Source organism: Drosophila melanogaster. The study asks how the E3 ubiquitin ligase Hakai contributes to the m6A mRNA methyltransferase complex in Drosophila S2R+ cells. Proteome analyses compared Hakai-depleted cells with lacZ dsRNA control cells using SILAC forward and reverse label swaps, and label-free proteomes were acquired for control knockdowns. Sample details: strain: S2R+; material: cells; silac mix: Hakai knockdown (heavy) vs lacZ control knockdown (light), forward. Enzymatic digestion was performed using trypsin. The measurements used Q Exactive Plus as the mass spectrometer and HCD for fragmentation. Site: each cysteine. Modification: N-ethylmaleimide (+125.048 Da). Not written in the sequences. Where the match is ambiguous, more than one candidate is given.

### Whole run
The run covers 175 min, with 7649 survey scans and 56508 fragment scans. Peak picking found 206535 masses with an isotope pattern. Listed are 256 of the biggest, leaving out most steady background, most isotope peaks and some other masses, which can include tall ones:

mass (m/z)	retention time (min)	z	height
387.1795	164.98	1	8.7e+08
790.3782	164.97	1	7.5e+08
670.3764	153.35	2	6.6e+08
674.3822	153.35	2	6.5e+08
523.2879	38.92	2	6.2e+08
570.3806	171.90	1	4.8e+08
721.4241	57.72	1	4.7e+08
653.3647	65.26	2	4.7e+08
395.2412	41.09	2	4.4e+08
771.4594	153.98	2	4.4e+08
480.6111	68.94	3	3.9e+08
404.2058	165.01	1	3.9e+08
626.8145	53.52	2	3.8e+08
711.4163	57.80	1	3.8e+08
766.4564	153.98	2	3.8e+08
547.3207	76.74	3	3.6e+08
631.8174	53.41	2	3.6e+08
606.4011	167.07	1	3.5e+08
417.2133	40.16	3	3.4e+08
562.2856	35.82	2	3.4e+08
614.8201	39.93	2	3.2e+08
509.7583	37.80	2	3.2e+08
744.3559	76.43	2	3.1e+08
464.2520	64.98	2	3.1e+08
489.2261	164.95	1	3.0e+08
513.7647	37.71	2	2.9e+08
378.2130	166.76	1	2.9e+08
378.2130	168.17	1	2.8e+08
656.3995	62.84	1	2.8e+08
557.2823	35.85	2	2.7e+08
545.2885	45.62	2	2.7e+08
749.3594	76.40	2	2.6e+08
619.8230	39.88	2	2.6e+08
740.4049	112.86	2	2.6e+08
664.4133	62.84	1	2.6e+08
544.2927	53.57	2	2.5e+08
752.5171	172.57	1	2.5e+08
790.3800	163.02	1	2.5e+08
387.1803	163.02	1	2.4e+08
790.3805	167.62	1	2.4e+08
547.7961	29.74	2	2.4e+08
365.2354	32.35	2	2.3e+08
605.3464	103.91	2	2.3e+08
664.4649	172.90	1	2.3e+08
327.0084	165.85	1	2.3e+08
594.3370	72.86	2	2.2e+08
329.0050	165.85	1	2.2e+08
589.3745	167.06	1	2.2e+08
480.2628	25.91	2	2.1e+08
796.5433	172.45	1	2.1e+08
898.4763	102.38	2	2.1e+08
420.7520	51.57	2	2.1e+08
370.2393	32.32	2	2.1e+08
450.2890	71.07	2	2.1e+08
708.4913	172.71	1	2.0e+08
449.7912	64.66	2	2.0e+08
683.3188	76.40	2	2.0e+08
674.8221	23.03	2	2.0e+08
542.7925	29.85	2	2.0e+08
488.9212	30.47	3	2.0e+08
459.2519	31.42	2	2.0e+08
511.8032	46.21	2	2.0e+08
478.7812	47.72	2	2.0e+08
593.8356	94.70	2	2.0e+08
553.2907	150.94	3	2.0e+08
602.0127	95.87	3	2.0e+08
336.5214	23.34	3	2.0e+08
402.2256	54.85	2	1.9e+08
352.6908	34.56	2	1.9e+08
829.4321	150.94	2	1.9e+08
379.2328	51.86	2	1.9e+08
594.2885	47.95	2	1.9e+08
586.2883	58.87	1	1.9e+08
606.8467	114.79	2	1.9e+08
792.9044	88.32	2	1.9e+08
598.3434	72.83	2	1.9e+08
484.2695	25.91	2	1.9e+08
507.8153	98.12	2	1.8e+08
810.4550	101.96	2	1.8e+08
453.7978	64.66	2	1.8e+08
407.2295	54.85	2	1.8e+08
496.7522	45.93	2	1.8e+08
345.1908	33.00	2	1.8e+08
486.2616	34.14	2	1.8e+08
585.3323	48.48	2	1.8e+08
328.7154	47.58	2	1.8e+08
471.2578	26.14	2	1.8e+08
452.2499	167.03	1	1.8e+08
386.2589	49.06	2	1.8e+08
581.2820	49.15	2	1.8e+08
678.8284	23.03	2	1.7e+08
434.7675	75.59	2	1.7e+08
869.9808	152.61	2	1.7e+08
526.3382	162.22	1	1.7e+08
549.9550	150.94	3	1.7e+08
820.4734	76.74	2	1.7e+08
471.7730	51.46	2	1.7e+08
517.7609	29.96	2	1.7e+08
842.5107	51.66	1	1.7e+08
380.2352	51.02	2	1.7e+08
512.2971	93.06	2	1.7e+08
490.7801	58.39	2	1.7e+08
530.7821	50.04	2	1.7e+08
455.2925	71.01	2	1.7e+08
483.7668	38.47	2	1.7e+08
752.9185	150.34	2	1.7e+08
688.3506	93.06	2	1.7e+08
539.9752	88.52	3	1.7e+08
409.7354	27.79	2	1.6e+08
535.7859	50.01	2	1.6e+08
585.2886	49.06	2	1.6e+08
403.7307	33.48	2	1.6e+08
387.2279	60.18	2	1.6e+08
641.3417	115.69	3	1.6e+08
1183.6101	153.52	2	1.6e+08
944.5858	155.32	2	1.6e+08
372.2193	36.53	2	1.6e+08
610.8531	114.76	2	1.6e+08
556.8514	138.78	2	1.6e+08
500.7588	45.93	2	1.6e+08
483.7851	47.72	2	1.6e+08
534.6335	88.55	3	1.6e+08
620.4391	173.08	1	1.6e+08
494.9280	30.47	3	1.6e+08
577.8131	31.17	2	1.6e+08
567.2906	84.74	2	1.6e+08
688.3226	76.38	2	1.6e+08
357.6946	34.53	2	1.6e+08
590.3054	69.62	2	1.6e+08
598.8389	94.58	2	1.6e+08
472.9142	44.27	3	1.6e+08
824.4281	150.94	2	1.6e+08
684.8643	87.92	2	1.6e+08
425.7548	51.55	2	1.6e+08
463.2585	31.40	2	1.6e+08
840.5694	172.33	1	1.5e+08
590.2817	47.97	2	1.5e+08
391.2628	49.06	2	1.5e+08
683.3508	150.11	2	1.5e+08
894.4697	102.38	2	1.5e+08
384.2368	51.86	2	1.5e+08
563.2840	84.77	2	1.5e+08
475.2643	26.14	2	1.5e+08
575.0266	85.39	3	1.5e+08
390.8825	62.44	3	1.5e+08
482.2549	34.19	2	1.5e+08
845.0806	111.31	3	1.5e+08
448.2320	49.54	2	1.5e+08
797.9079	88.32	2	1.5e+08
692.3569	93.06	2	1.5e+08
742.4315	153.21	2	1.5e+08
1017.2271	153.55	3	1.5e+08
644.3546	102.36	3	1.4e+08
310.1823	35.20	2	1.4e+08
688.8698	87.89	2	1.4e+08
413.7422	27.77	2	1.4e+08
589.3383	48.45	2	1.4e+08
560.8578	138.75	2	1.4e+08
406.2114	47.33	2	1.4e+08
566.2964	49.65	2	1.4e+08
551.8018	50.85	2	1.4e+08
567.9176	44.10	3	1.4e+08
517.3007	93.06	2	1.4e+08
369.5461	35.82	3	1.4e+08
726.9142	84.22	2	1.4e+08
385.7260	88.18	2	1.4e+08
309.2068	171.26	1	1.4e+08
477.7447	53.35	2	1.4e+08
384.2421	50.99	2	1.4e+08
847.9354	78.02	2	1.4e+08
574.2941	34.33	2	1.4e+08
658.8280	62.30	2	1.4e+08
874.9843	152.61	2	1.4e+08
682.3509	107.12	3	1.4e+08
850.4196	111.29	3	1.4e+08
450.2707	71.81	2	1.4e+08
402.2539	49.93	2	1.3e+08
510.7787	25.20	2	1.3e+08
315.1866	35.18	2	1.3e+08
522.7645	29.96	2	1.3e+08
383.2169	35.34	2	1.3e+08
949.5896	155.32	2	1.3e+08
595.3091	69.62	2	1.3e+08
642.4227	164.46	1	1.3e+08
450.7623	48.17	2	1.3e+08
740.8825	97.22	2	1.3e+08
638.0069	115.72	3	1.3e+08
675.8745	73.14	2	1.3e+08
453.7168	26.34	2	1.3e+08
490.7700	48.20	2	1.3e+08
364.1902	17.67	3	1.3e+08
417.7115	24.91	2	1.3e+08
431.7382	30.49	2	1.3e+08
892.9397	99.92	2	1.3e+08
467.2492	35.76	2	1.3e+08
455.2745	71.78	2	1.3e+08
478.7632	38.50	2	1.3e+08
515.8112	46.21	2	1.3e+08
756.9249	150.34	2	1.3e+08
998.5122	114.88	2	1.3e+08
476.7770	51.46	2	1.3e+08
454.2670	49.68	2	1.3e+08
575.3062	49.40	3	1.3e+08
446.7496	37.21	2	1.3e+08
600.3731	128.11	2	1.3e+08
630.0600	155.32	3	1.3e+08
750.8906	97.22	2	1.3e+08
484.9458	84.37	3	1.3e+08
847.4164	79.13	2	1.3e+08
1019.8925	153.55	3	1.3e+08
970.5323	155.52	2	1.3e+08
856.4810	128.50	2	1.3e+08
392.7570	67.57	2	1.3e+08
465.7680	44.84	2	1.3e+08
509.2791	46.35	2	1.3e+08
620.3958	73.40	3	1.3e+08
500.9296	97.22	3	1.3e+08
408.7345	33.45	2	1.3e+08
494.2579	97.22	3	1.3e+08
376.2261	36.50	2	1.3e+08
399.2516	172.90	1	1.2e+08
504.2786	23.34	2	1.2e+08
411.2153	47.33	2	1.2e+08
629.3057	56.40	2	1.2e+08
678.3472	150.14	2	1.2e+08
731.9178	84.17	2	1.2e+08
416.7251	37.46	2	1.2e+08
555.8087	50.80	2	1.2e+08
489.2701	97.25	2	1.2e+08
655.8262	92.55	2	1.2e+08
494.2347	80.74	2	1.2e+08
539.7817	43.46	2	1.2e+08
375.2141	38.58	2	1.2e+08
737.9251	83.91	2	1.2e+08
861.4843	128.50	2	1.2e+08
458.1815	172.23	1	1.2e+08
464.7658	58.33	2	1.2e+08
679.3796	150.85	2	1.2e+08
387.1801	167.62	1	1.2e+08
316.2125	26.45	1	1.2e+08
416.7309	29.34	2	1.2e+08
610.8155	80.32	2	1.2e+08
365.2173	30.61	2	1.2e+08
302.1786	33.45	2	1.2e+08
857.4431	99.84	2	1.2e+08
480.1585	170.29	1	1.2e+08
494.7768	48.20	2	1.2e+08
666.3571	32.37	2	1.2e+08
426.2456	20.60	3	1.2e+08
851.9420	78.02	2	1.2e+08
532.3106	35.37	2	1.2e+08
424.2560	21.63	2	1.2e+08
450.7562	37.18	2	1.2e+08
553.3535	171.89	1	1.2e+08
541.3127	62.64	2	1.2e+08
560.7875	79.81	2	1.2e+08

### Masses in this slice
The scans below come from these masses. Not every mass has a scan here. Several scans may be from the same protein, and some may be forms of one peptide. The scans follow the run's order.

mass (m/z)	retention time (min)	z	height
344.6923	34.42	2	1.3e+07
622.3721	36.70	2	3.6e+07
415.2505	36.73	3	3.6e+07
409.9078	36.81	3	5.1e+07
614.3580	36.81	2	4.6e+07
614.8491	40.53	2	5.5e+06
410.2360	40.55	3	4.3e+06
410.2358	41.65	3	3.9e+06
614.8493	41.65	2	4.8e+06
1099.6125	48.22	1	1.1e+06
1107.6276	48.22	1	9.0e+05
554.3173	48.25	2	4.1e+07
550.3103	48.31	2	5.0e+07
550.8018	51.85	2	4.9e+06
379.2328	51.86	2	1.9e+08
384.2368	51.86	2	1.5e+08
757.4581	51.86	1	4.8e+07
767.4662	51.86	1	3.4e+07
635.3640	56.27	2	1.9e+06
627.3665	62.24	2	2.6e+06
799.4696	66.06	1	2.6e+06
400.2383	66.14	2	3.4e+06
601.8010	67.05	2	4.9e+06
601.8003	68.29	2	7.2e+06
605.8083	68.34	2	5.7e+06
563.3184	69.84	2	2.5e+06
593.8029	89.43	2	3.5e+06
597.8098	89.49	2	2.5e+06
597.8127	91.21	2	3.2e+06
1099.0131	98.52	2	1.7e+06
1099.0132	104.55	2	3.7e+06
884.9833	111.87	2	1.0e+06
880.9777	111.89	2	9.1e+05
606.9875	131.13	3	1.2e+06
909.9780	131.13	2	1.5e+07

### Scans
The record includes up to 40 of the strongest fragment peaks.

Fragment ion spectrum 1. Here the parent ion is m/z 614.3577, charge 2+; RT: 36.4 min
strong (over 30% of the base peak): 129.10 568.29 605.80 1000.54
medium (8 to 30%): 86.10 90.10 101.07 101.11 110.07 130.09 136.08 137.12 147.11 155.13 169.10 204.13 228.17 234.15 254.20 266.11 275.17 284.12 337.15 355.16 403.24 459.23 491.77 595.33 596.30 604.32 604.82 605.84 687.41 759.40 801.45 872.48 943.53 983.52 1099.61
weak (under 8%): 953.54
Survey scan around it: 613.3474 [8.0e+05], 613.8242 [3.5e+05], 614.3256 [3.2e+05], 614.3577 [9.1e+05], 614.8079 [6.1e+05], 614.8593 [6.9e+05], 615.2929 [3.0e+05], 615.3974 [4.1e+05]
Peaks accounted for: y1 at 147.11 | y2 at 204.13 | y3 at 275.17 | y7 at 759.40 | y8 at 872.48 | y9 at 1000.54 | y10 at 1099.61 | b2 at 228.17 | b8 at 953.54 | y1-H2O at 129.10 | y1-NH3 at 130.09 | y9-NH3 at 983.52 | y9-H2O²⁺ at 491.77 | a1 at 101.11 | prec-NH3²⁺ at 605.84 | imm. L/I at 86.10 | imm. Q at 101.07
Top hit: KVQLENIQAGK (firm, 99%)

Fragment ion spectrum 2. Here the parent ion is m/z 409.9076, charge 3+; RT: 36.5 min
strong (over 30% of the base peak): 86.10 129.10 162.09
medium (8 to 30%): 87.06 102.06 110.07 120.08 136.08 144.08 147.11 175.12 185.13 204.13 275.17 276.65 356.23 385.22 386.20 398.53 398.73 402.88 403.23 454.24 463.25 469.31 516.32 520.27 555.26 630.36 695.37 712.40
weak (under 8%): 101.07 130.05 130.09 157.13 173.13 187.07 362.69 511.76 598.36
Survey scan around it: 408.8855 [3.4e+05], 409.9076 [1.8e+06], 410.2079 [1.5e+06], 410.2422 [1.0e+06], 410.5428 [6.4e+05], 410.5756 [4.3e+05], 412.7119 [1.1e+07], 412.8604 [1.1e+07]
Same neutral mass as scan 1, in a different charge state and at about the same time. Shared peaks include that scan's y1, y2 and y3.
Peaks accounted for: y1 at 147.11 | y2 at 204.13 | y3 at 275.17 | y4 at 403.23 | y5 at 516.32 | y6 at 630.36 | b3 at 356.23 | b4 at 469.31 | b5 at 598.36 | b6 at 712.40 | y1-H2O at 129.10 | y1-NH3 at 130.09 | y4-H2O at 385.22 | y4-NH3 at 386.20 | b6-NH3 at 695.37 | imm. L/I at 86.10 | imm. N at 87.06 | imm. Q at 101.07 | imm. E at 102.06
Top hit: KVQLENIQAGK (firm, 99%)

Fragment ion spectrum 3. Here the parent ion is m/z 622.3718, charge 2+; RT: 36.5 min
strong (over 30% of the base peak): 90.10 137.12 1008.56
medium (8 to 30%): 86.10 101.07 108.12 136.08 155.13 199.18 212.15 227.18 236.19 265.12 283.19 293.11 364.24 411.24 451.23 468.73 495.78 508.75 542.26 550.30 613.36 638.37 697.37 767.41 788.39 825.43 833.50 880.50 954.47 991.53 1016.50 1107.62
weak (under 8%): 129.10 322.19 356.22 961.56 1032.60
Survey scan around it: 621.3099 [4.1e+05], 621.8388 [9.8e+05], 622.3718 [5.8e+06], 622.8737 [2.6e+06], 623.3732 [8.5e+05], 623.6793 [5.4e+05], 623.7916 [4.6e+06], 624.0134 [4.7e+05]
Peaks accounted for: y1 at 155.13 | y2 at 212.15 | y3 at 283.19 | y4 at 411.24 | y6 at 638.37 | y7 at 767.41 | y8 at 880.50 | y9 at 1008.56 | y10 at 1107.62 | b2 at 236.19 | b3 at 364.24 | b7 at 833.50 | b8 at 961.56 | b9 at 1032.60 | y1-H2O at 137.12 | y9-NH3 at 991.53 | y9-H2O²⁺ at 495.78 | prec-H2O²⁺ at 613.36 | imm. L/I at 86.10 | imm. Q at 101.07
Top hit: K[Label:13C(6)15N(2)]VQLENIQAGK[Label:13C(6)15N(2)] (firm, 99%)

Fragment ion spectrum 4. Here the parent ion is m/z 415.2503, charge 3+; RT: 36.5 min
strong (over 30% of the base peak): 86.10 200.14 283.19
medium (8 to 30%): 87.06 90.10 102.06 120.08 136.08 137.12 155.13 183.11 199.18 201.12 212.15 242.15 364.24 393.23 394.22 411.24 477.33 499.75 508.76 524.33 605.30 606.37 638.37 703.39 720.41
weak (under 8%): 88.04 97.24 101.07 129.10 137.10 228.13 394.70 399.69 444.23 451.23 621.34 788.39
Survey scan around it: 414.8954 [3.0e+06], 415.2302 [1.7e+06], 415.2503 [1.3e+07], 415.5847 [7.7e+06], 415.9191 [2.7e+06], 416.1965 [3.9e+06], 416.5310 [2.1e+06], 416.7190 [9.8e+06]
The same neutral mass as scan 3, at another charge and at about the same time. Recurring here: that scan's b3, y1, y2, y3, y4 and y6.
Peaks accounted for: y1 at 155.13 | y2 at 212.15 | y3 at 283.19 | y4 at 411.24 | y5 at 524.33 | y6 at 638.37 | b3 at 364.24 | b4 at 477.33 | b5 at 606.37 | b6 at 720.41 | y1-H2O at 137.12 | y4-H2O at 393.23 | y4-NH3 at 394.22 | y6-NH3 at 621.34 | b6-NH3 at 703.39 | int(VQ-CO) at 200.14 | int(VQ) at 228.13 | int(QL) at 242.15 | imm. L/I at 86.10 | imm. N at 87.06 | imm. Q at 101.07 | imm. E at 102.06
Top hit: K[Label:13C(6)15N(2)]VQLENIQAGK[Label:13C(6)15N(2)] (firm, 99%)

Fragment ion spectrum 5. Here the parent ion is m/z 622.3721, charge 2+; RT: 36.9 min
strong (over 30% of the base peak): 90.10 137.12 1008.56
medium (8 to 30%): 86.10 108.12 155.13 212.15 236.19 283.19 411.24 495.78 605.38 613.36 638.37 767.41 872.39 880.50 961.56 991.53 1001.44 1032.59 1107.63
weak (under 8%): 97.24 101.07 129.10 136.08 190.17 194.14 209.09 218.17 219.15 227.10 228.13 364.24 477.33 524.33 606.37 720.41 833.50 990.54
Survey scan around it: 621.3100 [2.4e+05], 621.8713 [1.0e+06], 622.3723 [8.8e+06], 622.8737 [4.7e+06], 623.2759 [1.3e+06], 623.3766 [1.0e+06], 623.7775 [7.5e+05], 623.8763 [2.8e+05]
The same neutral mass as scan 4, in a different charge state and at about the same time. Recurring here: scan 4's b5, b6, y1, y2, y3, y4, y5 and y6.
Peaks accounted for: y1 at 155.13 | y2 at 212.15 | y3 at 283.19 | y4 at 411.24 | y5 at 524.33 | y6 at 638.37 | y7 at 767.41 | y8 at 880.50 | y9 at 1008.56 | y10 at 1107.63 | b2 at 236.19 | b3 at 364.24 | b4 at 477.33 | b5 at 606.37 | b6 at 720.41 | b7 at 833.50 | b8 at 961.56 | b9 at 1032.59 | y1-H2O at 137.12 | y2-H2O at 194.14 | y9-H2O at 990.54 | y9-NH3 at 991.53 | y9-H2O²⁺ at 495.78 | b2-H2O at 218.17 | prec-H2O²⁺ at 613.36 | int(VQ) at 228.13 | imm. L/I at 86.10 | imm. Q at 101.07
Top hit: K[Label:13C(6)15N(2)]VQLENIQAGK[Label:13C(6)15N(2)] (firm, 99%)

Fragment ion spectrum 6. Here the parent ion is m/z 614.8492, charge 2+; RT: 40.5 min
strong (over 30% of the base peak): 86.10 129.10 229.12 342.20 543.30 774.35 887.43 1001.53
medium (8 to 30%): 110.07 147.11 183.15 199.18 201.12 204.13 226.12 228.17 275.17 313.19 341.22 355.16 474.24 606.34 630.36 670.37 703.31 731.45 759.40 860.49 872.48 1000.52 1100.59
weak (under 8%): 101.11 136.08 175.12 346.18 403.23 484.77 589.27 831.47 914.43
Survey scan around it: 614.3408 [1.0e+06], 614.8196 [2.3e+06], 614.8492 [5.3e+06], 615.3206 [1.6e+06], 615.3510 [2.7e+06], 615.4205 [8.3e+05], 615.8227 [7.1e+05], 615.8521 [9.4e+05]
Compared with scan 2, the neutral mass is about 0.98 Da heavier. Recurring here: that scan's y1, y2, y3, y4 and y6.
Peaks accounted for: y1 at 147.11 | y2 at 204.13 | y3 at 275.17 | y4 at 403.23 | y6 at 630.36 | y7 at 759.40 | y8 at 872.48 | y9 at 1001.53 | y10 at 1100.59 | b2 at 228.17 | y1-H2O at 129.10 | a1 at 101.11 | prec-NH3²⁺ at 606.34 | int(IQA) at 313.19 | int(VQ[Deamidated]L) at 342.20 | imm. L/I at 86.10
Top hit: KVQ[Deamidated]LENIQAGK (firm, 99%)

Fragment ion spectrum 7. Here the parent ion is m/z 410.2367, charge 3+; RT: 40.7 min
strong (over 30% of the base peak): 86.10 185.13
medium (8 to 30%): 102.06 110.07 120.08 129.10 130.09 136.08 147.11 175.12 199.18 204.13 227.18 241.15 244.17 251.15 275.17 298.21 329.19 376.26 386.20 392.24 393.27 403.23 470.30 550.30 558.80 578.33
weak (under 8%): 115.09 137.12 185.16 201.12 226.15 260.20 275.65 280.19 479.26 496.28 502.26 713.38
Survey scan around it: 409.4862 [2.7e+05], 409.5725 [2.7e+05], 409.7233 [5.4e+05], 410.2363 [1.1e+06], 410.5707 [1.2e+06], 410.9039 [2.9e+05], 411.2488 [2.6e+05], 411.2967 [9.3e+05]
The same neutral mass as scan 6, in a different charge state and at about the same time. Recurring here: that scan's y1, y2, y3 and y4.
Peaks accounted for: y1 at 147.11 | y2 at 204.13 | y3 at 275.17 | y4 at 403.23 | b4 at 470.30 | b6 at 713.38 | y1-H2O at 129.10 | y1-NH3 at 130.09 | y4-NH3 at 386.20 | imm. L/I at 86.10 | imm. E at 102.06
Top hit: KVQ[Deamidated]LENIQAGK (good, 90%)

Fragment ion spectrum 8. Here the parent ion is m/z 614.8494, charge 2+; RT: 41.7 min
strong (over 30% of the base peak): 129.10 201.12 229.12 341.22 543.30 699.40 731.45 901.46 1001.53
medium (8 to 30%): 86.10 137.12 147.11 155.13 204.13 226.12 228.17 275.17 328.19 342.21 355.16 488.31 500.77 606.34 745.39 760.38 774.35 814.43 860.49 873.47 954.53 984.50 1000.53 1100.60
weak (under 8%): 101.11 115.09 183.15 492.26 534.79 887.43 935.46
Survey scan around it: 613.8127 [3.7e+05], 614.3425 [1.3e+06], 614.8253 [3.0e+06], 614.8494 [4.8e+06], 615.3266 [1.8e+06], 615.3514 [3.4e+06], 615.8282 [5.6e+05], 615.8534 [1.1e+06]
The same precursor as scan 6. A modification may sit on another residue here, which would move the fragments between the two sites. Shared peaks include scan 6's b2, y1, y2, y3, y9 and y10.
Peaks accounted for: y1 at 147.11 | y2 at 204.13 | y3 at 275.17 | y7 at 760.38 | y8 at 873.47 | y9 at 1001.53 | y10 at 1100.60 | b2 at 228.17 | b8 at 954.53 | y1-H2O at 129.10 | y9-NH3 at 984.50 | y9-H2O²⁺ at 492.26 | a1 at 101.11 | prec-NH3²⁺ at 606.34 | int(VQL) at 341.22 | imm. L/I at 86.10
Top hit: KVQLENIQ[Deamidated]AGK (fair, 70%); or KVQLEN[Deamidated]IQAGK (speculative, 25%)
Localization is not certain.

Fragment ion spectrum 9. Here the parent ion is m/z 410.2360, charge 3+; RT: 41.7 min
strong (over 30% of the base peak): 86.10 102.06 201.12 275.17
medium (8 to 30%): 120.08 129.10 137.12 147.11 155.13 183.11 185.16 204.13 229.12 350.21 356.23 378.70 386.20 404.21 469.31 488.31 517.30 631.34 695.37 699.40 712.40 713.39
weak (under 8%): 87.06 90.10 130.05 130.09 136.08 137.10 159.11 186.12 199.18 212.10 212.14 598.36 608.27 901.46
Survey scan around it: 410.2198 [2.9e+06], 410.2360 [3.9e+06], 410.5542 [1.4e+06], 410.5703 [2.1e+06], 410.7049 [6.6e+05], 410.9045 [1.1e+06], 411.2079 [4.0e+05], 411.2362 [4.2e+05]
Same precursor as scan 7. A modification may sit on another residue here, which would move the fragments between the two sites. The peaks in common include scan 7's y1, y2 and y3.
Peaks accounted for: y1 at 147.11 | y2 at 204.13 | y3 at 275.17 | y4 at 404.21 | y5 at 517.30 | y6 at 631.34 | b3 at 356.23 | b4 at 469.31 | b5 at 598.36 | b6 at 712.40 | y1-H2O at 129.10 | y1-NH3 at 130.09 | y2-H2O at 186.12 | y4-H2O at 386.20 | b6-NH3 at 695.37 | imm. L/I at 86.10 | imm. N at 87.06 | imm. E at 102.06
Top hit: KVQLENIQ[Deamidated]AGK (firm, 99%)

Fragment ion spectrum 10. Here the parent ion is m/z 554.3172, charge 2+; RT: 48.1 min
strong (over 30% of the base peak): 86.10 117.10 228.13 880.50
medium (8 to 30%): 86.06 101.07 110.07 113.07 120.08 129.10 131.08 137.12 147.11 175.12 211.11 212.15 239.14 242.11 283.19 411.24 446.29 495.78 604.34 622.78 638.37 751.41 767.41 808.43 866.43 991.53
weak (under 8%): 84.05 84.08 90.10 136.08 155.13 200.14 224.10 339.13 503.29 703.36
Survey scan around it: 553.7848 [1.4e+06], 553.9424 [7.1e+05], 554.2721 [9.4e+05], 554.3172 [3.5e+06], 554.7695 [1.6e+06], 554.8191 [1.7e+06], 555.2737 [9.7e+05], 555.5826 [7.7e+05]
Compared with scan 3, this peptide measures about 136.11 Da lighter. Shared peaks include scan 3's y1, y2, y3, y4, y6, y7 and y8. Moved by the same mass: scan 3's b3 to 228.13 (b2 here).
Peaks accounted for: y1 at 155.13 | y2 at 212.15 | y3 at 283.19 | y4 at 411.24 | y6 at 638.37 | y7 at 767.41 | y8 at 880.50 | b2 at 228.13 | y1-H2O at 137.12 | y9-NH3 at 991.53 | y9-H2O²⁺ at 495.78 | b2-NH3 at 211.11 | a2 at 200.14 | imm. E-H2O at 84.05 | imm. L/I at 86.10 | imm. Q at 101.07
Top hit: VQLENIQAGK[Label:13C(6)15N(2)] (firm, 99%)

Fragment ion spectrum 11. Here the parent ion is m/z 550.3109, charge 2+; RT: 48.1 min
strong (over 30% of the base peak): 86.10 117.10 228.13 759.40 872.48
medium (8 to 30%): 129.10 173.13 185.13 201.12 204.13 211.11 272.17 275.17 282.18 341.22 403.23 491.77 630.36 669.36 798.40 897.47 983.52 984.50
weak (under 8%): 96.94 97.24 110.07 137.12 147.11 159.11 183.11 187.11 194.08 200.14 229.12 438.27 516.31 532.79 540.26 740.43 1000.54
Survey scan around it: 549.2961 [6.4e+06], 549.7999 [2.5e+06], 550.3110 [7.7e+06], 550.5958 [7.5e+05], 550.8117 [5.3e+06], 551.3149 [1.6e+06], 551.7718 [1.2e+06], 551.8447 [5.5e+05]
Against scan 10, this peptide measures about 8.01 Da lighter. The peaks in common include that scan's b2. Shifted by that mass: that scan's y1 to 147.11, y2 to 204.13, y3 to 275.17, y4 to 403.23, y6 to 630.36.
Peaks accounted for: y1 at 147.11 | y2 at 204.13 | y3 at 275.17 | y4 at 403.23 | y5 at 516.31 | y6 at 630.36 | y7 at 759.40 | y8 at 872.48 | y9 at 1000.54 | b2 at 228.13 | b3 at 341.22 | y1-H2O at 129.10 | y2-NH3 at 187.11 | y9-NH3 at 983.52 | y9-H2O²⁺ at 491.77 | b2-NH3 at 211.11 | a2 at 200.14 | imm. L/I at 86.10
Top hit: VQLENIQAGK (firm, 99%)

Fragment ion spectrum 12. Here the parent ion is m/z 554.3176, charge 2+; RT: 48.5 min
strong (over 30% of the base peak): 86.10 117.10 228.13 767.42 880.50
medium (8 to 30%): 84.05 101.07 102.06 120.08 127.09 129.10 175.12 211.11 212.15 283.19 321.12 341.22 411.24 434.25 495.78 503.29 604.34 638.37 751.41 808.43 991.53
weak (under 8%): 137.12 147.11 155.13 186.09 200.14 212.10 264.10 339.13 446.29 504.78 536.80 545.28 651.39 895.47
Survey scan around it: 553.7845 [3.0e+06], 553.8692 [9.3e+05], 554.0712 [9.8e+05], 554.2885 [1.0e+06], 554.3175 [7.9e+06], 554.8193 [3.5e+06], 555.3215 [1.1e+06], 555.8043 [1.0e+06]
Same precursor as scan 10 and at about the same time. The peaks in common include that scan's b2, y1, y2, y3, y4, y6, y7 and y8.
Peaks accounted for: y1 at 155.13 | y2 at 212.15 | y3 at 283.19 | y4 at 411.24 | y6 at 638.37 | y7 at 767.42 | y8 at 880.50 | y9²⁺ at 504.78 | b2 at 228.13 | b3 at 341.22 | y1-H2O at 137.12 | y9-NH3 at 991.53 | y9-H2O²⁺ at 495.78 | b2-NH3 at 211.11 | a2 at 200.14 | imm. E-H2O at 84.05 | imm. L/I at 86.10 | imm. Q at 101.07 | imm. E at 102.06
Top hit: VQLENIQAGK[Label:13C(6)15N(2)] (firm, 99%)

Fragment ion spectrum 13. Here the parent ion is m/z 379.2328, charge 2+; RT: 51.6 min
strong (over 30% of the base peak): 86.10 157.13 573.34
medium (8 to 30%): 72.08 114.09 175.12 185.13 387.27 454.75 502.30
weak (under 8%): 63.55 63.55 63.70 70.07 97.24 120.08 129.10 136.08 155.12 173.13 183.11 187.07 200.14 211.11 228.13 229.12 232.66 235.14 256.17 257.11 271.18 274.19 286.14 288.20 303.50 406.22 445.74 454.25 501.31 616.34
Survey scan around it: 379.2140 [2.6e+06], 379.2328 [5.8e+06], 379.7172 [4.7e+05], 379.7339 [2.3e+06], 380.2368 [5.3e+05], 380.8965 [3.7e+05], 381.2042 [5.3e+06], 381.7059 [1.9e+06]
Peaks accounted for: y1 at 175.12 | y2 at 288.20 | y3 at 387.27 | y4 at 502.30 | y5 at 573.34 | b2 at 185.13 | b3 at 256.17 | y2-NH3 at 271.18 | a2 at 157.13 | int(AD) at 187.07 | int(ADV) at 286.14 | imm. V at 72.08 | imm. L/I at 86.10
Top hit: AIADVIR (good, 95%)

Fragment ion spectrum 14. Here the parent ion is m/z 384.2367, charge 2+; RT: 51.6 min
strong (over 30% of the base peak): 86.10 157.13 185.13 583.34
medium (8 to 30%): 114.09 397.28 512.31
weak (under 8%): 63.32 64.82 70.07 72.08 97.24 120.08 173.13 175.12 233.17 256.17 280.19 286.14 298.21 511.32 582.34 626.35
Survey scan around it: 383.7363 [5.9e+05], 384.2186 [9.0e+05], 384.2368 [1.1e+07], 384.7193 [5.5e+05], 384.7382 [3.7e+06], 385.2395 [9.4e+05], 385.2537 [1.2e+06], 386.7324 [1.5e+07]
Against scan 13, this peptide measures about 10.01 Da heavier. Recurring here: that scan's b2 and b3. Moved by the same mass: that scan's y2 to 298.21, y3 to 397.28, y4 to 512.31.
Peaks accounted for: y2 at 298.21 | y3 at 397.28 | y4 at 512.31 | b2 at 185.13 | b3 at 256.17 | b6 at 583.34 | a2 at 157.13 | int(ADV) at 286.14 | imm. V at 72.08 | imm. L/I at 86.10
Top hit: AIADVIR[Label:13C(6)15N(4)] (firm, 99%)

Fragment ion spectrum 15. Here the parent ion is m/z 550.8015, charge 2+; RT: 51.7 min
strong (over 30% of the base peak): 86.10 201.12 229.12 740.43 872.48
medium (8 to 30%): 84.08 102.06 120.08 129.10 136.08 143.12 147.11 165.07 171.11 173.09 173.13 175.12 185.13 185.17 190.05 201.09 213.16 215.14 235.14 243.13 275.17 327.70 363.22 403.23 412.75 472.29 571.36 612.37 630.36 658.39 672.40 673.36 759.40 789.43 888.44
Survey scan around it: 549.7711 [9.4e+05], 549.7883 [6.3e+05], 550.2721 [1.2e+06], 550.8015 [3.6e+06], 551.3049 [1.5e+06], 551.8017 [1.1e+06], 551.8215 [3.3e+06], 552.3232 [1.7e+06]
Against scan 11, the neutral mass is about 0.98 Da heavier. Shared peaks include that scan's y1, y3, y4, y6, y7 and y8. Moved by the same mass: that scan's b2 to 229.12.
Peaks accounted for: y1 at 147.11 | y3 at 275.17 | y4 at 403.23 | y6 at 630.36 | y7 at 759.40 | y8 at 872.48 | b2 at 229.12 | y1-H2O at 129.10 | a2 at 201.12 | int(Q[Deamidated]L-CO) at 215.14 | int(Q[Deamidated]L) at 243.13 | imm. K-NH3 at 84.08 | imm. L/I at 86.10 | imm. E at 102.06
Top hit: VQ[Deamidated]LENIQAGK (firm, 98%)

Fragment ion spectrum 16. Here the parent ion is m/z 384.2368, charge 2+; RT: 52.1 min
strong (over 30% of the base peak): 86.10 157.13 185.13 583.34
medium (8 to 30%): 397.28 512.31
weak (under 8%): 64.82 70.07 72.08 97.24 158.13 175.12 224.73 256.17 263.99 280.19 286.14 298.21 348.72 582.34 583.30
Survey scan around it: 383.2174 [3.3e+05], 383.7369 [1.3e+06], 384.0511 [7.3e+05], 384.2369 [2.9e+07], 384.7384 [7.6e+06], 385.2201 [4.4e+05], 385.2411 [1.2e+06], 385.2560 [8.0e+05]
The same precursor as scan 14 and at about the same time. Shared peaks include that scan's b2, b3, b6, y2, y3 and y4.
Peaks accounted for: y2 at 298.21 | y3 at 397.28 | y4 at 512.31 | y6²⁺ at 348.72 | b2 at 185.13 | b3 at 256.17 | b6 at 583.34 | a2 at 157.13 | int(ADV) at 286.14 | imm. V at 72.08 | imm. L/I at 86.10
Top hit: AIADVIR[Label:13C(6)15N(4)] (firm, 99%)

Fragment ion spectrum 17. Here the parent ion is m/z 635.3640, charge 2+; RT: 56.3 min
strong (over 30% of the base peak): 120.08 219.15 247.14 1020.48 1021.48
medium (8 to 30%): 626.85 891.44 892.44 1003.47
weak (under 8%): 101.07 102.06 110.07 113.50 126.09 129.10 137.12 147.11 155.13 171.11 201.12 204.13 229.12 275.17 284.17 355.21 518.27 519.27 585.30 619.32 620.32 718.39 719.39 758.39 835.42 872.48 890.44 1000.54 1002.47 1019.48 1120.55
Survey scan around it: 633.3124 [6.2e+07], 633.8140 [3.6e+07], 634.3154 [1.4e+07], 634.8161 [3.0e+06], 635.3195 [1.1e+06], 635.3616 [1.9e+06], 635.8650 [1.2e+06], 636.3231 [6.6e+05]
Peaks accounted for: y1 at 147.11 | y2 at 204.13 | y3 at 275.17 | y8 at 872.48 | y9 at 1000.54 | b1 at 171.11 | y1-H2O at 129.10 | prec-NH3²⁺ at 626.85 | imm. Q at 101.07 | imm. E at 102.06
Top hit: [Acetyl]-KVQLENIQAGK (speculative, 35%); or K[Acetyl]VQLENIQAGK (speculative, 5%); or none of these (tentative, 60%)
Localization is not certain.

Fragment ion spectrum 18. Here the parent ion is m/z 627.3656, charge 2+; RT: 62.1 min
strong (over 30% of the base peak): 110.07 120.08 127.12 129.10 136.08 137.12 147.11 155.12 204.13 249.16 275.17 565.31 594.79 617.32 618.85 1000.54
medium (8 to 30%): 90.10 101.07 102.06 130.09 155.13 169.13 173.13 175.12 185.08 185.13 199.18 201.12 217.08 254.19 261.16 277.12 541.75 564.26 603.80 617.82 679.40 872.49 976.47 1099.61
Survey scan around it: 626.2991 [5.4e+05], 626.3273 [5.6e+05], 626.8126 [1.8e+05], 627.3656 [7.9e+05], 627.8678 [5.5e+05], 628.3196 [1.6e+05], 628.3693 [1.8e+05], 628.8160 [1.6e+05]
Compared with scan 2, the neutral mass is about 26.02 Da heavier. Shared peaks include scan 2's y1, y2 and y3.
Peaks accounted for: y1 at 147.11 | y2 at 204.13 | y3 at 275.17 | y8 at 872.49 | y9 at 1000.54 | y10 at 1099.61 | b1 at 155.12 | b2 at 254.19 | y1-H2O at 129.10 | y1-NH3 at 130.09 | a1 at 127.12 | prec-NH3²⁺ at 618.85 | imm. Q at 101.07 | imm. E at 102.06
Top hit: [Delta:H(2)C(2)]-KVQLENIQAGK (good, 85%); or none of these (speculative, 15%)

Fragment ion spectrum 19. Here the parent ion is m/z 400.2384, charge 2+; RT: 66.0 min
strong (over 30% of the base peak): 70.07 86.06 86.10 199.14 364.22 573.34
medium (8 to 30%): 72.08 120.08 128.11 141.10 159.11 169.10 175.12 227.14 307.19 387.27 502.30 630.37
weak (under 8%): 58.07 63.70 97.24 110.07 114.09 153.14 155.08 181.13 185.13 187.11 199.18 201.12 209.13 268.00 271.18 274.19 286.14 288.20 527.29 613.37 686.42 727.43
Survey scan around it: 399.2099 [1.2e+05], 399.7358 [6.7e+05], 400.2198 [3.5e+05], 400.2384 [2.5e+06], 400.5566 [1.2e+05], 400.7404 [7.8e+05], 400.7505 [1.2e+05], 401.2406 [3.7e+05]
Compared with scan 13, this peptide measures about 42.01 Da heavier. The peaks in common include scan 13's y1, y2, y3, y4 and y5. Moved by the same mass: scan 13's b2 to 227.14.
Peaks accounted for: y1 at 175.12 | y2 at 288.20 | y3 at 387.27 | y4 at 502.30 | y5 at 573.34 | y6 at 686.42 | b2 at 227.14 | y2-NH3 at 271.18 | b2-H2O at 209.13 | a1 at 86.06 | a2 at 199.14 | int(IA) at 185.13 | int(ADV) at 286.14 | imm. V at 72.08 | imm. L/I at 86.10
Top hit: [Acetyl]-AIADVIR (good, 85%); or none of these (speculative, 15%)

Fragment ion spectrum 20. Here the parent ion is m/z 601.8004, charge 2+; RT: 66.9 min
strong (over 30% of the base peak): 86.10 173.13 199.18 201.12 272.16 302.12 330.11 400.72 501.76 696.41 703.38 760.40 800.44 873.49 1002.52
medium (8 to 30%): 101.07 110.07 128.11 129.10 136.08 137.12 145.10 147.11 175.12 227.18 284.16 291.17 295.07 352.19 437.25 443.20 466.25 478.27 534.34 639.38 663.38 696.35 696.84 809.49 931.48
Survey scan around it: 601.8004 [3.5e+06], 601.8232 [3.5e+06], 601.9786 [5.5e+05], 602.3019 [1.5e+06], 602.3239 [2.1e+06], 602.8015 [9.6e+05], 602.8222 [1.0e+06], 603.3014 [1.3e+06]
Peaks accounted for: y1 at 147.11 | y4 at 478.27 | y6 at 703.38 | y6²⁺ at 352.19 | y7 at 760.40 | y8 at 873.49 | y8²⁺ at 437.25 | b2 at 330.11 | b3 at 443.20 | y1-H2O at 129.10 | y6-CH4SO at 639.38 | y7-CH4SO at 696.41 | y8-CH4SO at 809.49 | a2 at 302.12 | imm. L/I at 86.10 | imm. Q at 101.07
Top hit: TCLGPQAM[Oxidation]LK (firm, 99%)
Likely also present: TVAMHEVFLR (2+, m/z 601.82): y1 at 175.12 | b2 at 201.12 | b3 at 272.16 | y4 at 534.34 | y5 at 663.38 | y6 at 800.44 | y7 at 931.48 | y8 at 1002.52

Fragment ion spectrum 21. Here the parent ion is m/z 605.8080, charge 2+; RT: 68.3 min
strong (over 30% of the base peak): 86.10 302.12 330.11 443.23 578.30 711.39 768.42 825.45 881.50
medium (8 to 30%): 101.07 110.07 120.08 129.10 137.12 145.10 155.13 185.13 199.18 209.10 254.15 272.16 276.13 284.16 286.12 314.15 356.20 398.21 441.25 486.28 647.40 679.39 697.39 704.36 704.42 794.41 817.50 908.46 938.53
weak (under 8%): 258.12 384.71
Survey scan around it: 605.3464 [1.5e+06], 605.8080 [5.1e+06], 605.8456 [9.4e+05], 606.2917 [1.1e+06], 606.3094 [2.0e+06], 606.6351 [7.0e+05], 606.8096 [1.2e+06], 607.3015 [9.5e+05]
Against scan 20, this peptide measures about 8.02 Da heavier. Shared peaks include scan 20's b2. Moved by the same mass, divided by the ion's charge: that scan's y1 to 155.13, y4 to 486.28, y6 to 711.39, y6²⁺ to 356.20, y7 to 768.42.
Peaks accounted for: y1 at 155.13 | y4 at 486.28 | y6 at 711.39 | y6²⁺ at 356.20 | y7 at 768.42 | y7²⁺ at 384.71 | y8 at 881.50 | y8²⁺ at 441.25 | b2 at 330.11 | y1-H2O at 137.12 | y6-CH4SO at 647.40 | y7-CH4SO at 704.42 | y8-CH4SO at 817.50 | a2 at 302.12 | imm. L/I at 86.10 | imm. Q at 101.07
Top hit: TCLGPQAM[Oxidation]LK[Label:13C(6)15N(2)] (firm, 99%)

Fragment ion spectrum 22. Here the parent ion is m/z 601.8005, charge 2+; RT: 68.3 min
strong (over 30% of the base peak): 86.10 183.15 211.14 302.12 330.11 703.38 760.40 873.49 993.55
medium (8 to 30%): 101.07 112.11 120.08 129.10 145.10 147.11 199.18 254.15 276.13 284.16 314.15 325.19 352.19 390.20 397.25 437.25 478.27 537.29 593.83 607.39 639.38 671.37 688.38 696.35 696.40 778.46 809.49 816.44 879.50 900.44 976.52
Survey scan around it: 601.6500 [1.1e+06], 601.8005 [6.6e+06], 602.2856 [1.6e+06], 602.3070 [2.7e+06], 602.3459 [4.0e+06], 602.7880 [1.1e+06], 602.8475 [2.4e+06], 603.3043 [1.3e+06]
Same precursor as scan 20. Shared peaks include scan 20's b2, y1, y4, y6, y6²⁺, y7, y8 and y8²⁺.
Peaks accounted for: y1 at 147.11 | y4 at 478.27 | y6 at 703.38 | y6²⁺ at 352.19 | y7 at 760.40 | y8 at 873.49 | y8²⁺ at 437.25 | b2 at 330.11 | y1-H2O at 129.10 | y6-CH4SO at 639.38 | y7-CH4SO at 696.40 | y8-CH4SO at 809.49 | a2 at 302.12 | imm. L/I at 86.10 | imm. Q at 101.07
Top hit: TCLGPQAM[Oxidation]LK (firm, 99%)

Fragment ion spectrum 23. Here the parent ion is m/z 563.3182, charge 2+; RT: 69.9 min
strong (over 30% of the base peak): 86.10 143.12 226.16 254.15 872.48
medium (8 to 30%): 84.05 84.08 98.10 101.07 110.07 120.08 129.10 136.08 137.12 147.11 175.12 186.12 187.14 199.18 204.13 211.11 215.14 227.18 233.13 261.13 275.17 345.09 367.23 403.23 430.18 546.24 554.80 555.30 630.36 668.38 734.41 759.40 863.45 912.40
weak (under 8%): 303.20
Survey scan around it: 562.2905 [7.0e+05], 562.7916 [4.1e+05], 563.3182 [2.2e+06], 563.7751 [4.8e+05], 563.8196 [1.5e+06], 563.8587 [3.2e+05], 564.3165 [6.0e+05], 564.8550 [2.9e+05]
Relative to scan 11, this peptide measures about 26.01 Da heavier. Recurring here: that scan's y1, y2, y3, y4, y6, y7 and y8. Shifted by that mass: scan 11's b2 to 254.15, b3 to 367.23.
Peaks accounted for: y1 at 147.11 | y2 at 204.13 | y3 at 275.17 | y4 at 403.23 | y6 at 630.36 | y7 at 759.40 | y8 at 872.48 | b2 at 254.15 | b3 at 367.23 | y1-H2O at 129.10 | y2-H2O at 186.12 | a1 at 98.10 | a2 at 226.16 | prec-NH3²⁺ at 554.80 | imm. E-H2O at 84.05 | imm. K-NH3 at 84.08 | imm. L/I at 86.10 | imm. Q at 101.07 | prec-NH3²⁺+i at 555.30
Top hit: [Delta:H(2)C(2)]-VQLENIQAGK (good, 85%); or none of these (speculative, 15%)

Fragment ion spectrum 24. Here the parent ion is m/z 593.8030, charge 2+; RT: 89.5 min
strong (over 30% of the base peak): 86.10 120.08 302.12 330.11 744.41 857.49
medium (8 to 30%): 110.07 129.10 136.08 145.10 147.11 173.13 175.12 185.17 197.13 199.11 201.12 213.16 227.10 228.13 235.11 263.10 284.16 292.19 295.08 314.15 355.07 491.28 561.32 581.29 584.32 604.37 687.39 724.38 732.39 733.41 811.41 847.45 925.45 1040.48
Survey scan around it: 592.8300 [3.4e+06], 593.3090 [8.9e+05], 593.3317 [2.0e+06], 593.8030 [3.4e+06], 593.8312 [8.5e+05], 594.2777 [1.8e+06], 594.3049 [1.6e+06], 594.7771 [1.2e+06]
Compared with scan 20, this peptide measures about 15.99 Da lighter. The peaks in common include that scan's b2 and y1. Shifted by that mass: scan 20's y6 to 687.39, y7 to 744.41, y8 to 857.49.
Peaks accounted for: y1 at 147.11 | y6 at 687.39 | y7 at 744.41 | y8 at 857.49 | b2 at 330.11 | y1-H2O at 129.10 | a2 at 302.12 | imm. L/I at 86.10
Top hit: TCLGPQAMLK (good, 90%)
Likely also present: FDNSYSIWR (2+, m/z 594.28): y1 at 175.12 | b2 at 263.10 | y4 at 561.32 | y5 at 724.38 | y6 at 811.41 | y7 at 925.45 | y8 at 1040.48

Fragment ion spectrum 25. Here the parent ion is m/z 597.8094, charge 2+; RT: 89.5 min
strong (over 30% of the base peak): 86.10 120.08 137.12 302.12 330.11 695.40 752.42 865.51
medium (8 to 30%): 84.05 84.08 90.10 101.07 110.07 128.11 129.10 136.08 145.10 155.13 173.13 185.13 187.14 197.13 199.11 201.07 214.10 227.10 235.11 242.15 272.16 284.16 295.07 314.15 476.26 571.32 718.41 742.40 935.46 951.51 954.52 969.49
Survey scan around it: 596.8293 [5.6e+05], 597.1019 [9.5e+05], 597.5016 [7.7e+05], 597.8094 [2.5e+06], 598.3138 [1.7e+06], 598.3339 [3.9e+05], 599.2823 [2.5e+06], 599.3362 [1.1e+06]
Relative to scan 24, this peptide measures about 8.01 Da heavier. Recurring here: that scan's b2. Shifted by that mass: that scan's y1 to 155.13, y6 to 695.40, y7 to 752.42, y8 to 865.51.
Peaks accounted for: y1 at 155.13 | y6 at 695.40 | y7 at 752.42 | y8 at 865.51 | b2 at 330.11 | y1-H2O at 137.12 | a2 at 302.12 | imm. Q-NH3 at 84.05 | imm. L/I at 86.10 | imm. Q at 101.07
Top hit: TCLGPQAMLK[Label:13C(6)15N(2)] (fair, 75%); or none of these (speculative, 25%)

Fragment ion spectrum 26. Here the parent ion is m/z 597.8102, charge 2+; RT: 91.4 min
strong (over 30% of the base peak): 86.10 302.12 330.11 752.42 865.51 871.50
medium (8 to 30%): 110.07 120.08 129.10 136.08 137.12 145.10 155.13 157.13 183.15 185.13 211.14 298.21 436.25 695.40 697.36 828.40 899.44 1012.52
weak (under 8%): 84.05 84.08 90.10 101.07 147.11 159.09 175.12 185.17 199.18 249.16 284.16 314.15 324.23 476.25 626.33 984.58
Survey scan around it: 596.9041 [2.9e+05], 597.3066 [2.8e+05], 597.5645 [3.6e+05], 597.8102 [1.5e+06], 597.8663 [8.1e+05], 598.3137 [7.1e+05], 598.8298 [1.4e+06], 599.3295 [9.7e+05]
Against scan 24, this peptide measures about 8.01 Da heavier. Recurring here: that scan's b2. Moved by the same mass: that scan's y1 to 155.13, y6 to 695.40, y7 to 752.42, y8 to 865.51.
Peaks accounted for: y1 at 155.13 | y6 at 695.40 | y7 at 752.42 | y8 at 865.51 | b2 at 330.11 | y1-H2O at 137.12 | a2 at 302.12 | imm. Q-NH3 at 84.05 | imm. L/I at 86.10 | imm. Q at 101.07
Top hit: TCLGPQAMLK[Label:13C(6)15N(2)] (fair, 80%); or none of these (speculative, 20%)

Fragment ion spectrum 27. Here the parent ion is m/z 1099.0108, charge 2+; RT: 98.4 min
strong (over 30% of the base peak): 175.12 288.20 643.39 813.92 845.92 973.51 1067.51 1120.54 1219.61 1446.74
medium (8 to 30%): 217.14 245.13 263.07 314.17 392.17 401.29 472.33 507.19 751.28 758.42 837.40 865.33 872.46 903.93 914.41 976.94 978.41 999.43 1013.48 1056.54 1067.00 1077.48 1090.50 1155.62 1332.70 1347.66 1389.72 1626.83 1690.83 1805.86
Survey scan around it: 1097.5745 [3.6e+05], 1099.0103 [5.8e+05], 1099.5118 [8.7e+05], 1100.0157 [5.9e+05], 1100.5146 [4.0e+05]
Peaks accounted for: y1 at 175.12 | y2 at 288.20 | y3 at 401.29 | y4 at 472.33 | y6 at 643.39 | y7 at 758.42 | y8 at 872.46 | y9 at 973.51 | y10 at 1120.54 | y11 at 1219.61 | y12 at 1332.70 | y13 at 1389.72 | y14 at 1446.74 | y18²⁺ at 976.94 | b2 at 245.13 | b6 at 751.28 | b8 at 865.33 | b9 at 978.41 | b10 at 1077.48 | y10-CH4SO at 1056.54 | y11-CH4SO at 1155.62 | a2 at 217.14 | prec-NH3²⁺ at 1090.50
Top hit: MLM[Dioxidation]DPMGGIVM[Oxidation]TNDGNAILR (tentative, 45%); or MLMDPM[Dioxidation]GGIVM[Oxidation]TNDGNAILR (tentative, 40%)
Localization is not certain.

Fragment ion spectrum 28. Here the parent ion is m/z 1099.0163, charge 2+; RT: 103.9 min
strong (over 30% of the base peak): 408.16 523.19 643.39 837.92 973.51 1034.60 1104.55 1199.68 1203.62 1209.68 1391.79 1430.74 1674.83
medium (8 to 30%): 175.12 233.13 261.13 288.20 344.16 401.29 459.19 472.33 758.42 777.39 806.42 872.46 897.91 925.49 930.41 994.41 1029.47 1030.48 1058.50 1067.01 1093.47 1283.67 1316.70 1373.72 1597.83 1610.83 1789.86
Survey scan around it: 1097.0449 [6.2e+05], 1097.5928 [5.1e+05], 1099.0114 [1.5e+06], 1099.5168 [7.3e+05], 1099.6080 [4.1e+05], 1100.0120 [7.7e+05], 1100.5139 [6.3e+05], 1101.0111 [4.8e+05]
Peaks accounted for: y1 at 175.12 | y2 at 288.20 | y3 at 401.29 | y4 at 472.33 | y6 at 643.39 | y7 at 758.42 | y8 at 872.46 | y9 at 973.51 | y10 at 1104.55 | y11 at 1203.62 | y12 at 1316.70 | y13 at 1373.72 | y14 at 1430.74 | y16 at 1674.83 | y16²⁺ at 837.92 | y17 at 1789.86 | b3 at 408.16 | b4 at 523.19 | b9 at 994.41 | b10 at 1093.47 | y16-CH4SO at 1610.83 | b9-CH4SO at 930.41 | b10-CH4SO at 1029.47 | prec-CH4SO²⁺ at 1067.01 | b10-CH4SO+i at 1030.48
Top hit: MLM[Dioxidation]DPM[Oxidation]GGIVMTNDGNAILR (fair, 70%); or M[Dioxidation]LMDPM[Oxidation]GGIVMTNDGNAILR (speculative, 20%)
Localization is not certain.

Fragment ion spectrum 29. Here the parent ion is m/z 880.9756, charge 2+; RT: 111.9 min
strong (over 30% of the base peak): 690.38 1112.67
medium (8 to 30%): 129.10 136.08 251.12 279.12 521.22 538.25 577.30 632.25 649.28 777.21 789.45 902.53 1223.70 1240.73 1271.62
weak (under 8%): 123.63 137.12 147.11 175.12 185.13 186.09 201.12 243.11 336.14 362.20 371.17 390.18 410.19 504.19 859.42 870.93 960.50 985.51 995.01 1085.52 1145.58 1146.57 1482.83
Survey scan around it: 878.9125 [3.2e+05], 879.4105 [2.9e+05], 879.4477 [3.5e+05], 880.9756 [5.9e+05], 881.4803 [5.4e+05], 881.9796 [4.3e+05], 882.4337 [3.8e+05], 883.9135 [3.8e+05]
Peaks accounted for: y1 at 147.11 | y3 at 362.20 | y5 at 577.30 | y6 at 690.38 | y7 at 789.45 | y8 at 902.53 | y10 at 1112.67 | y11 at 1240.73 | y14 at 1482.83 | b2 at 279.12 | b3 at 336.14 | b5 at 521.22 | b6 at 649.28 | b8 at 859.42 | y1-H2O at 129.10 | y11-NH3 at 1223.70 | b5-NH3 at 504.19 | b6-NH3 at 632.25 | a2 at 251.12 | int(GQ) at 186.09 | int(LS) at 201.12 | int(QN) at 243.11 | int(GGQQ) at 371.17 | int(FGGQ) at 390.18
Top hit: MFGGQQPILVLSQNTK (firm, 99%)

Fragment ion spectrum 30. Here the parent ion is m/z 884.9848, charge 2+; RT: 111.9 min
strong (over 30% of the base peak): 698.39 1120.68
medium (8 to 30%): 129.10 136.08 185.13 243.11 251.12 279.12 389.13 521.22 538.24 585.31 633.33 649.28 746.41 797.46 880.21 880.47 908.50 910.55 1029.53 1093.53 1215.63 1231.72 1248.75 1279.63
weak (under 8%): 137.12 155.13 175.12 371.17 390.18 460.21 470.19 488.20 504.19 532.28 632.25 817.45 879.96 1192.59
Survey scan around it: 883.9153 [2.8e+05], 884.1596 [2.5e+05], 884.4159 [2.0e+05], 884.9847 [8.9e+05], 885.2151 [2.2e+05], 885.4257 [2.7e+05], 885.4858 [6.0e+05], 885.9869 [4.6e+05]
Compared with scan 29, this peptide measures about 8.02 Da heavier. The peaks in common include scan 29's b2, b5 and b6. Moved by the same mass: scan 29's y1 to 155.13, y5 to 585.31, y6 to 698.39, y7 to 797.46, y8 to 910.55.
Peaks accounted for: y1 at 155.13 | y5 at 585.31 | y6 at 698.39 | y7 at 797.46 | y8 at 910.55 | y10 at 1120.68 | y11 at 1248.75 | b2 at 279.12 | b5 at 521.22 | b6 at 649.28 | y1-H2O at 137.12 | y11-NH3 at 1231.72 | b5-NH3 at 504.19 | b6-NH3 at 632.25 | a2 at 251.12 | int(QN) at 243.11 | int(GGQQ) at 371.17 | int(FGGQ) at 390.18
Top hit: MFGGQQPILVLSQNTK[Label:13C(6)15N(2)] (firm, 99%)

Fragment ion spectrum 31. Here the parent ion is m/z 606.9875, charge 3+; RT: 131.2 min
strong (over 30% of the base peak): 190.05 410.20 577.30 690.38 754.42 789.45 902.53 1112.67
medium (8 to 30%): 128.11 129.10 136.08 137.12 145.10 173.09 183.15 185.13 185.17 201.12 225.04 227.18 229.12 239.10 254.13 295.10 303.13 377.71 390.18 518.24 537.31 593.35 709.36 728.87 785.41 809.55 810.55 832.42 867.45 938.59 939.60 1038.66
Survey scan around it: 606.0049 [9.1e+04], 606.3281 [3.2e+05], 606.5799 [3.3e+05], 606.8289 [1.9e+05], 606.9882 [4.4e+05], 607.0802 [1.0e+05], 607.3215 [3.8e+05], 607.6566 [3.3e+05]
Relative to scan 29, the neutral mass is about 58.00 Da heavier. Recurring here: that scan's y5, y6, y7, y8 and y10.
Peaks accounted for: y5 at 577.30 | y6 at 690.38 | y7 at 789.45 | y8 at 902.53 | y10 at 1112.67 | b1 at 190.05 | y1-H2O at 129.10 | y3-NH3²⁺ at 173.09 | int(FGGQ) at 390.18
Top hit: [Acetyl]-M[Oxidation]FGGQQPILVLSQNTK (good, 90%)

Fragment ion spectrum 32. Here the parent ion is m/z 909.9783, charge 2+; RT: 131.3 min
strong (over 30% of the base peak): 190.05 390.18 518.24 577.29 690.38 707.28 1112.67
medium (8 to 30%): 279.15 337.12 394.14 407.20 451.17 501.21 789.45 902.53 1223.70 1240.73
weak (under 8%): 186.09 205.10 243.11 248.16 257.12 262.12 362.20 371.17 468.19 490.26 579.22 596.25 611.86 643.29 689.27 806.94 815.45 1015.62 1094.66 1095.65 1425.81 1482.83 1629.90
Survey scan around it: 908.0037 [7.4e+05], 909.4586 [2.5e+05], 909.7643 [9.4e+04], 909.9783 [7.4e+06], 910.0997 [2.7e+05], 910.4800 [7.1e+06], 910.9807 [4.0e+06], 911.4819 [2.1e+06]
Same neutral mass as scan 31, at another charge and at about the same time. Shared peaks include that scan's b1, y5, y6, y7, y8 and y10.
Peaks accounted for: y2 at 248.16 | y3 at 362.20 | y4 at 490.26 | y5 at 577.29 | y6 at 690.38 | y7 at 789.45 | y8 at 902.53 | y9 at 1015.62 | y10 at 1112.67 | y11 at 1240.73 | y13 at 1425.81 | y14 at 1482.83 | y15 at 1629.90 | y15²⁺ at 815.45 | b1 at 190.05 | b2 at 337.12 | b3 at 394.14 | b4 at 451.17 | b5 at 579.22 | b6 at 707.28 | y10-H2O at 1094.66 | y10-NH3 at 1095.65 | y11-NH3 at 1223.70 | y11-H2O²⁺ at 611.86 | y15-NH3²⁺ at 806.94 | b6-CH4SO at 643.29 | b6-H2O at 689.27 | int(GQ) at 186.09 | int(FG) at 205.10 | int(QN) at 243.11 | int(QQ) at 257.12 | int(FGG) at 262.12 | int(GGQQ) at 371.17 | int(FGGQ) at 390.18
Top hit: [Acetyl]-M[Oxidation]FGGQQPILVLSQNTK (firm, 99%)

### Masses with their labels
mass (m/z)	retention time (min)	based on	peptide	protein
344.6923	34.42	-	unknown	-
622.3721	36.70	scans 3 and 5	K[Label:13C(6)15N(2)]VQLENIQAGK[Label:13C(6)15N(2)]	CCT3
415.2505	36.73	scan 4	K[Label:13C(6)15N(2)]VQLENIQAGK[Label:13C(6)15N(2)]	CCT3
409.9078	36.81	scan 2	KVQLENIQAGK	CCT3
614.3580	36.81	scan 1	KVQLENIQAGK	CCT3
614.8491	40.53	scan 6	KVQ[Deamidated]LENIQAGK	CCT3
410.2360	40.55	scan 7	KVQ[Deamidated]LENIQAGK	CCT3
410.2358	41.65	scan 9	KVQLENIQ[Deamidated]AGK	CCT3
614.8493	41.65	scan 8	KVQLENIQ[Deamidated]AGK (site uncertain)	CCT3
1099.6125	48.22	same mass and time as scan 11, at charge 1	VQLENIQAGK	CCT3
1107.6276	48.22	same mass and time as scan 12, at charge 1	VQLENIQAGK[Label:13C(6)15N(2)]	CCT3
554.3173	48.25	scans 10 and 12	VQLENIQAGK[Label:13C(6)15N(2)]	CCT3
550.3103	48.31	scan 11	VQLENIQAGK	CCT3
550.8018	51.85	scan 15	VQ[Deamidated]LENIQAGK	CCT3
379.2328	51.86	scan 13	AIADVIR	CCT3
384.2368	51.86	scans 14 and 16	AIADVIR[Label:13C(6)15N(4)]	CCT3
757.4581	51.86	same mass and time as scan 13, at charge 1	AIADVIR	CCT3
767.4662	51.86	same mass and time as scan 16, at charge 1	AIADVIR[Label:13C(6)15N(4)]	CCT3
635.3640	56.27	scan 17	[Acetyl]-KVQLENIQAGK (only a guess)	CCT3, if the peptide is right
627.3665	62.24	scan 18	[Delta:H(2)C(2)]-KVQLENIQAGK	CCT3
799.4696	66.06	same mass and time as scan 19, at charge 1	[Acetyl]-AIADVIR	CCT3
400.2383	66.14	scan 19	[Acetyl]-AIADVIR	CCT3
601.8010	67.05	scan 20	TCLGPQAM[Oxidation]LK	CCT3
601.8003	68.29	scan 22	TCLGPQAM[Oxidation]LK	CCT3
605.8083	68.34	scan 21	TCLGPQAM[Oxidation]LK[Label:13C(6)15N(2)]	CCT3
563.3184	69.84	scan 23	[Delta:H(2)C(2)]-VQLENIQAGK	CCT3
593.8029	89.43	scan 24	TCLGPQAMLK	CCT3
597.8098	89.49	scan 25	TCLGPQAMLK[Label:13C(6)15N(2)] (uncertain)	CCT3, if the peptide is right
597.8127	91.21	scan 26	TCLGPQAMLK[Label:13C(6)15N(2)] (uncertain)	CCT3, if the peptide is right
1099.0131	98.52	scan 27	MLM[Dioxidation]DPMGGIVM[Oxidation]TNDGNAILR (site uncertain)	CCT3
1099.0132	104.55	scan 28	MLM[Dioxidation]DPM[Oxidation]GGIVMTNDGNAILR (site uncertain)	CCT3
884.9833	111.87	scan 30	MFGGQQPILVLSQNTK[Label:13C(6)15N(2)]	CCT3
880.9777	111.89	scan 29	MFGGQQPILVLSQNTK	CCT3
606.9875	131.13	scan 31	[Acetyl]-M[Oxidation]FGGQQPILVLSQNTK	CCT3
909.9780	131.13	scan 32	[Acetyl]-M[Oxidation]FGGQQPILVLSQNTK	CCT3

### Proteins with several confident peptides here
- Scans 1, 2, 3, 4, 5, 6, 7, 8, 9, 10, 11, 12, 13, 14, 15, 16, 18, 19, 20, 21, 22, 23, 24, 27, 28, 29, 30, 31 and 32: 6 peptides of T-complex protein 1 subunit gamma (CCT3, P48605). These scans cover residues 1-16 and 22-69 of its 544 residues. Scans 17, 25 and 26 may belong here too.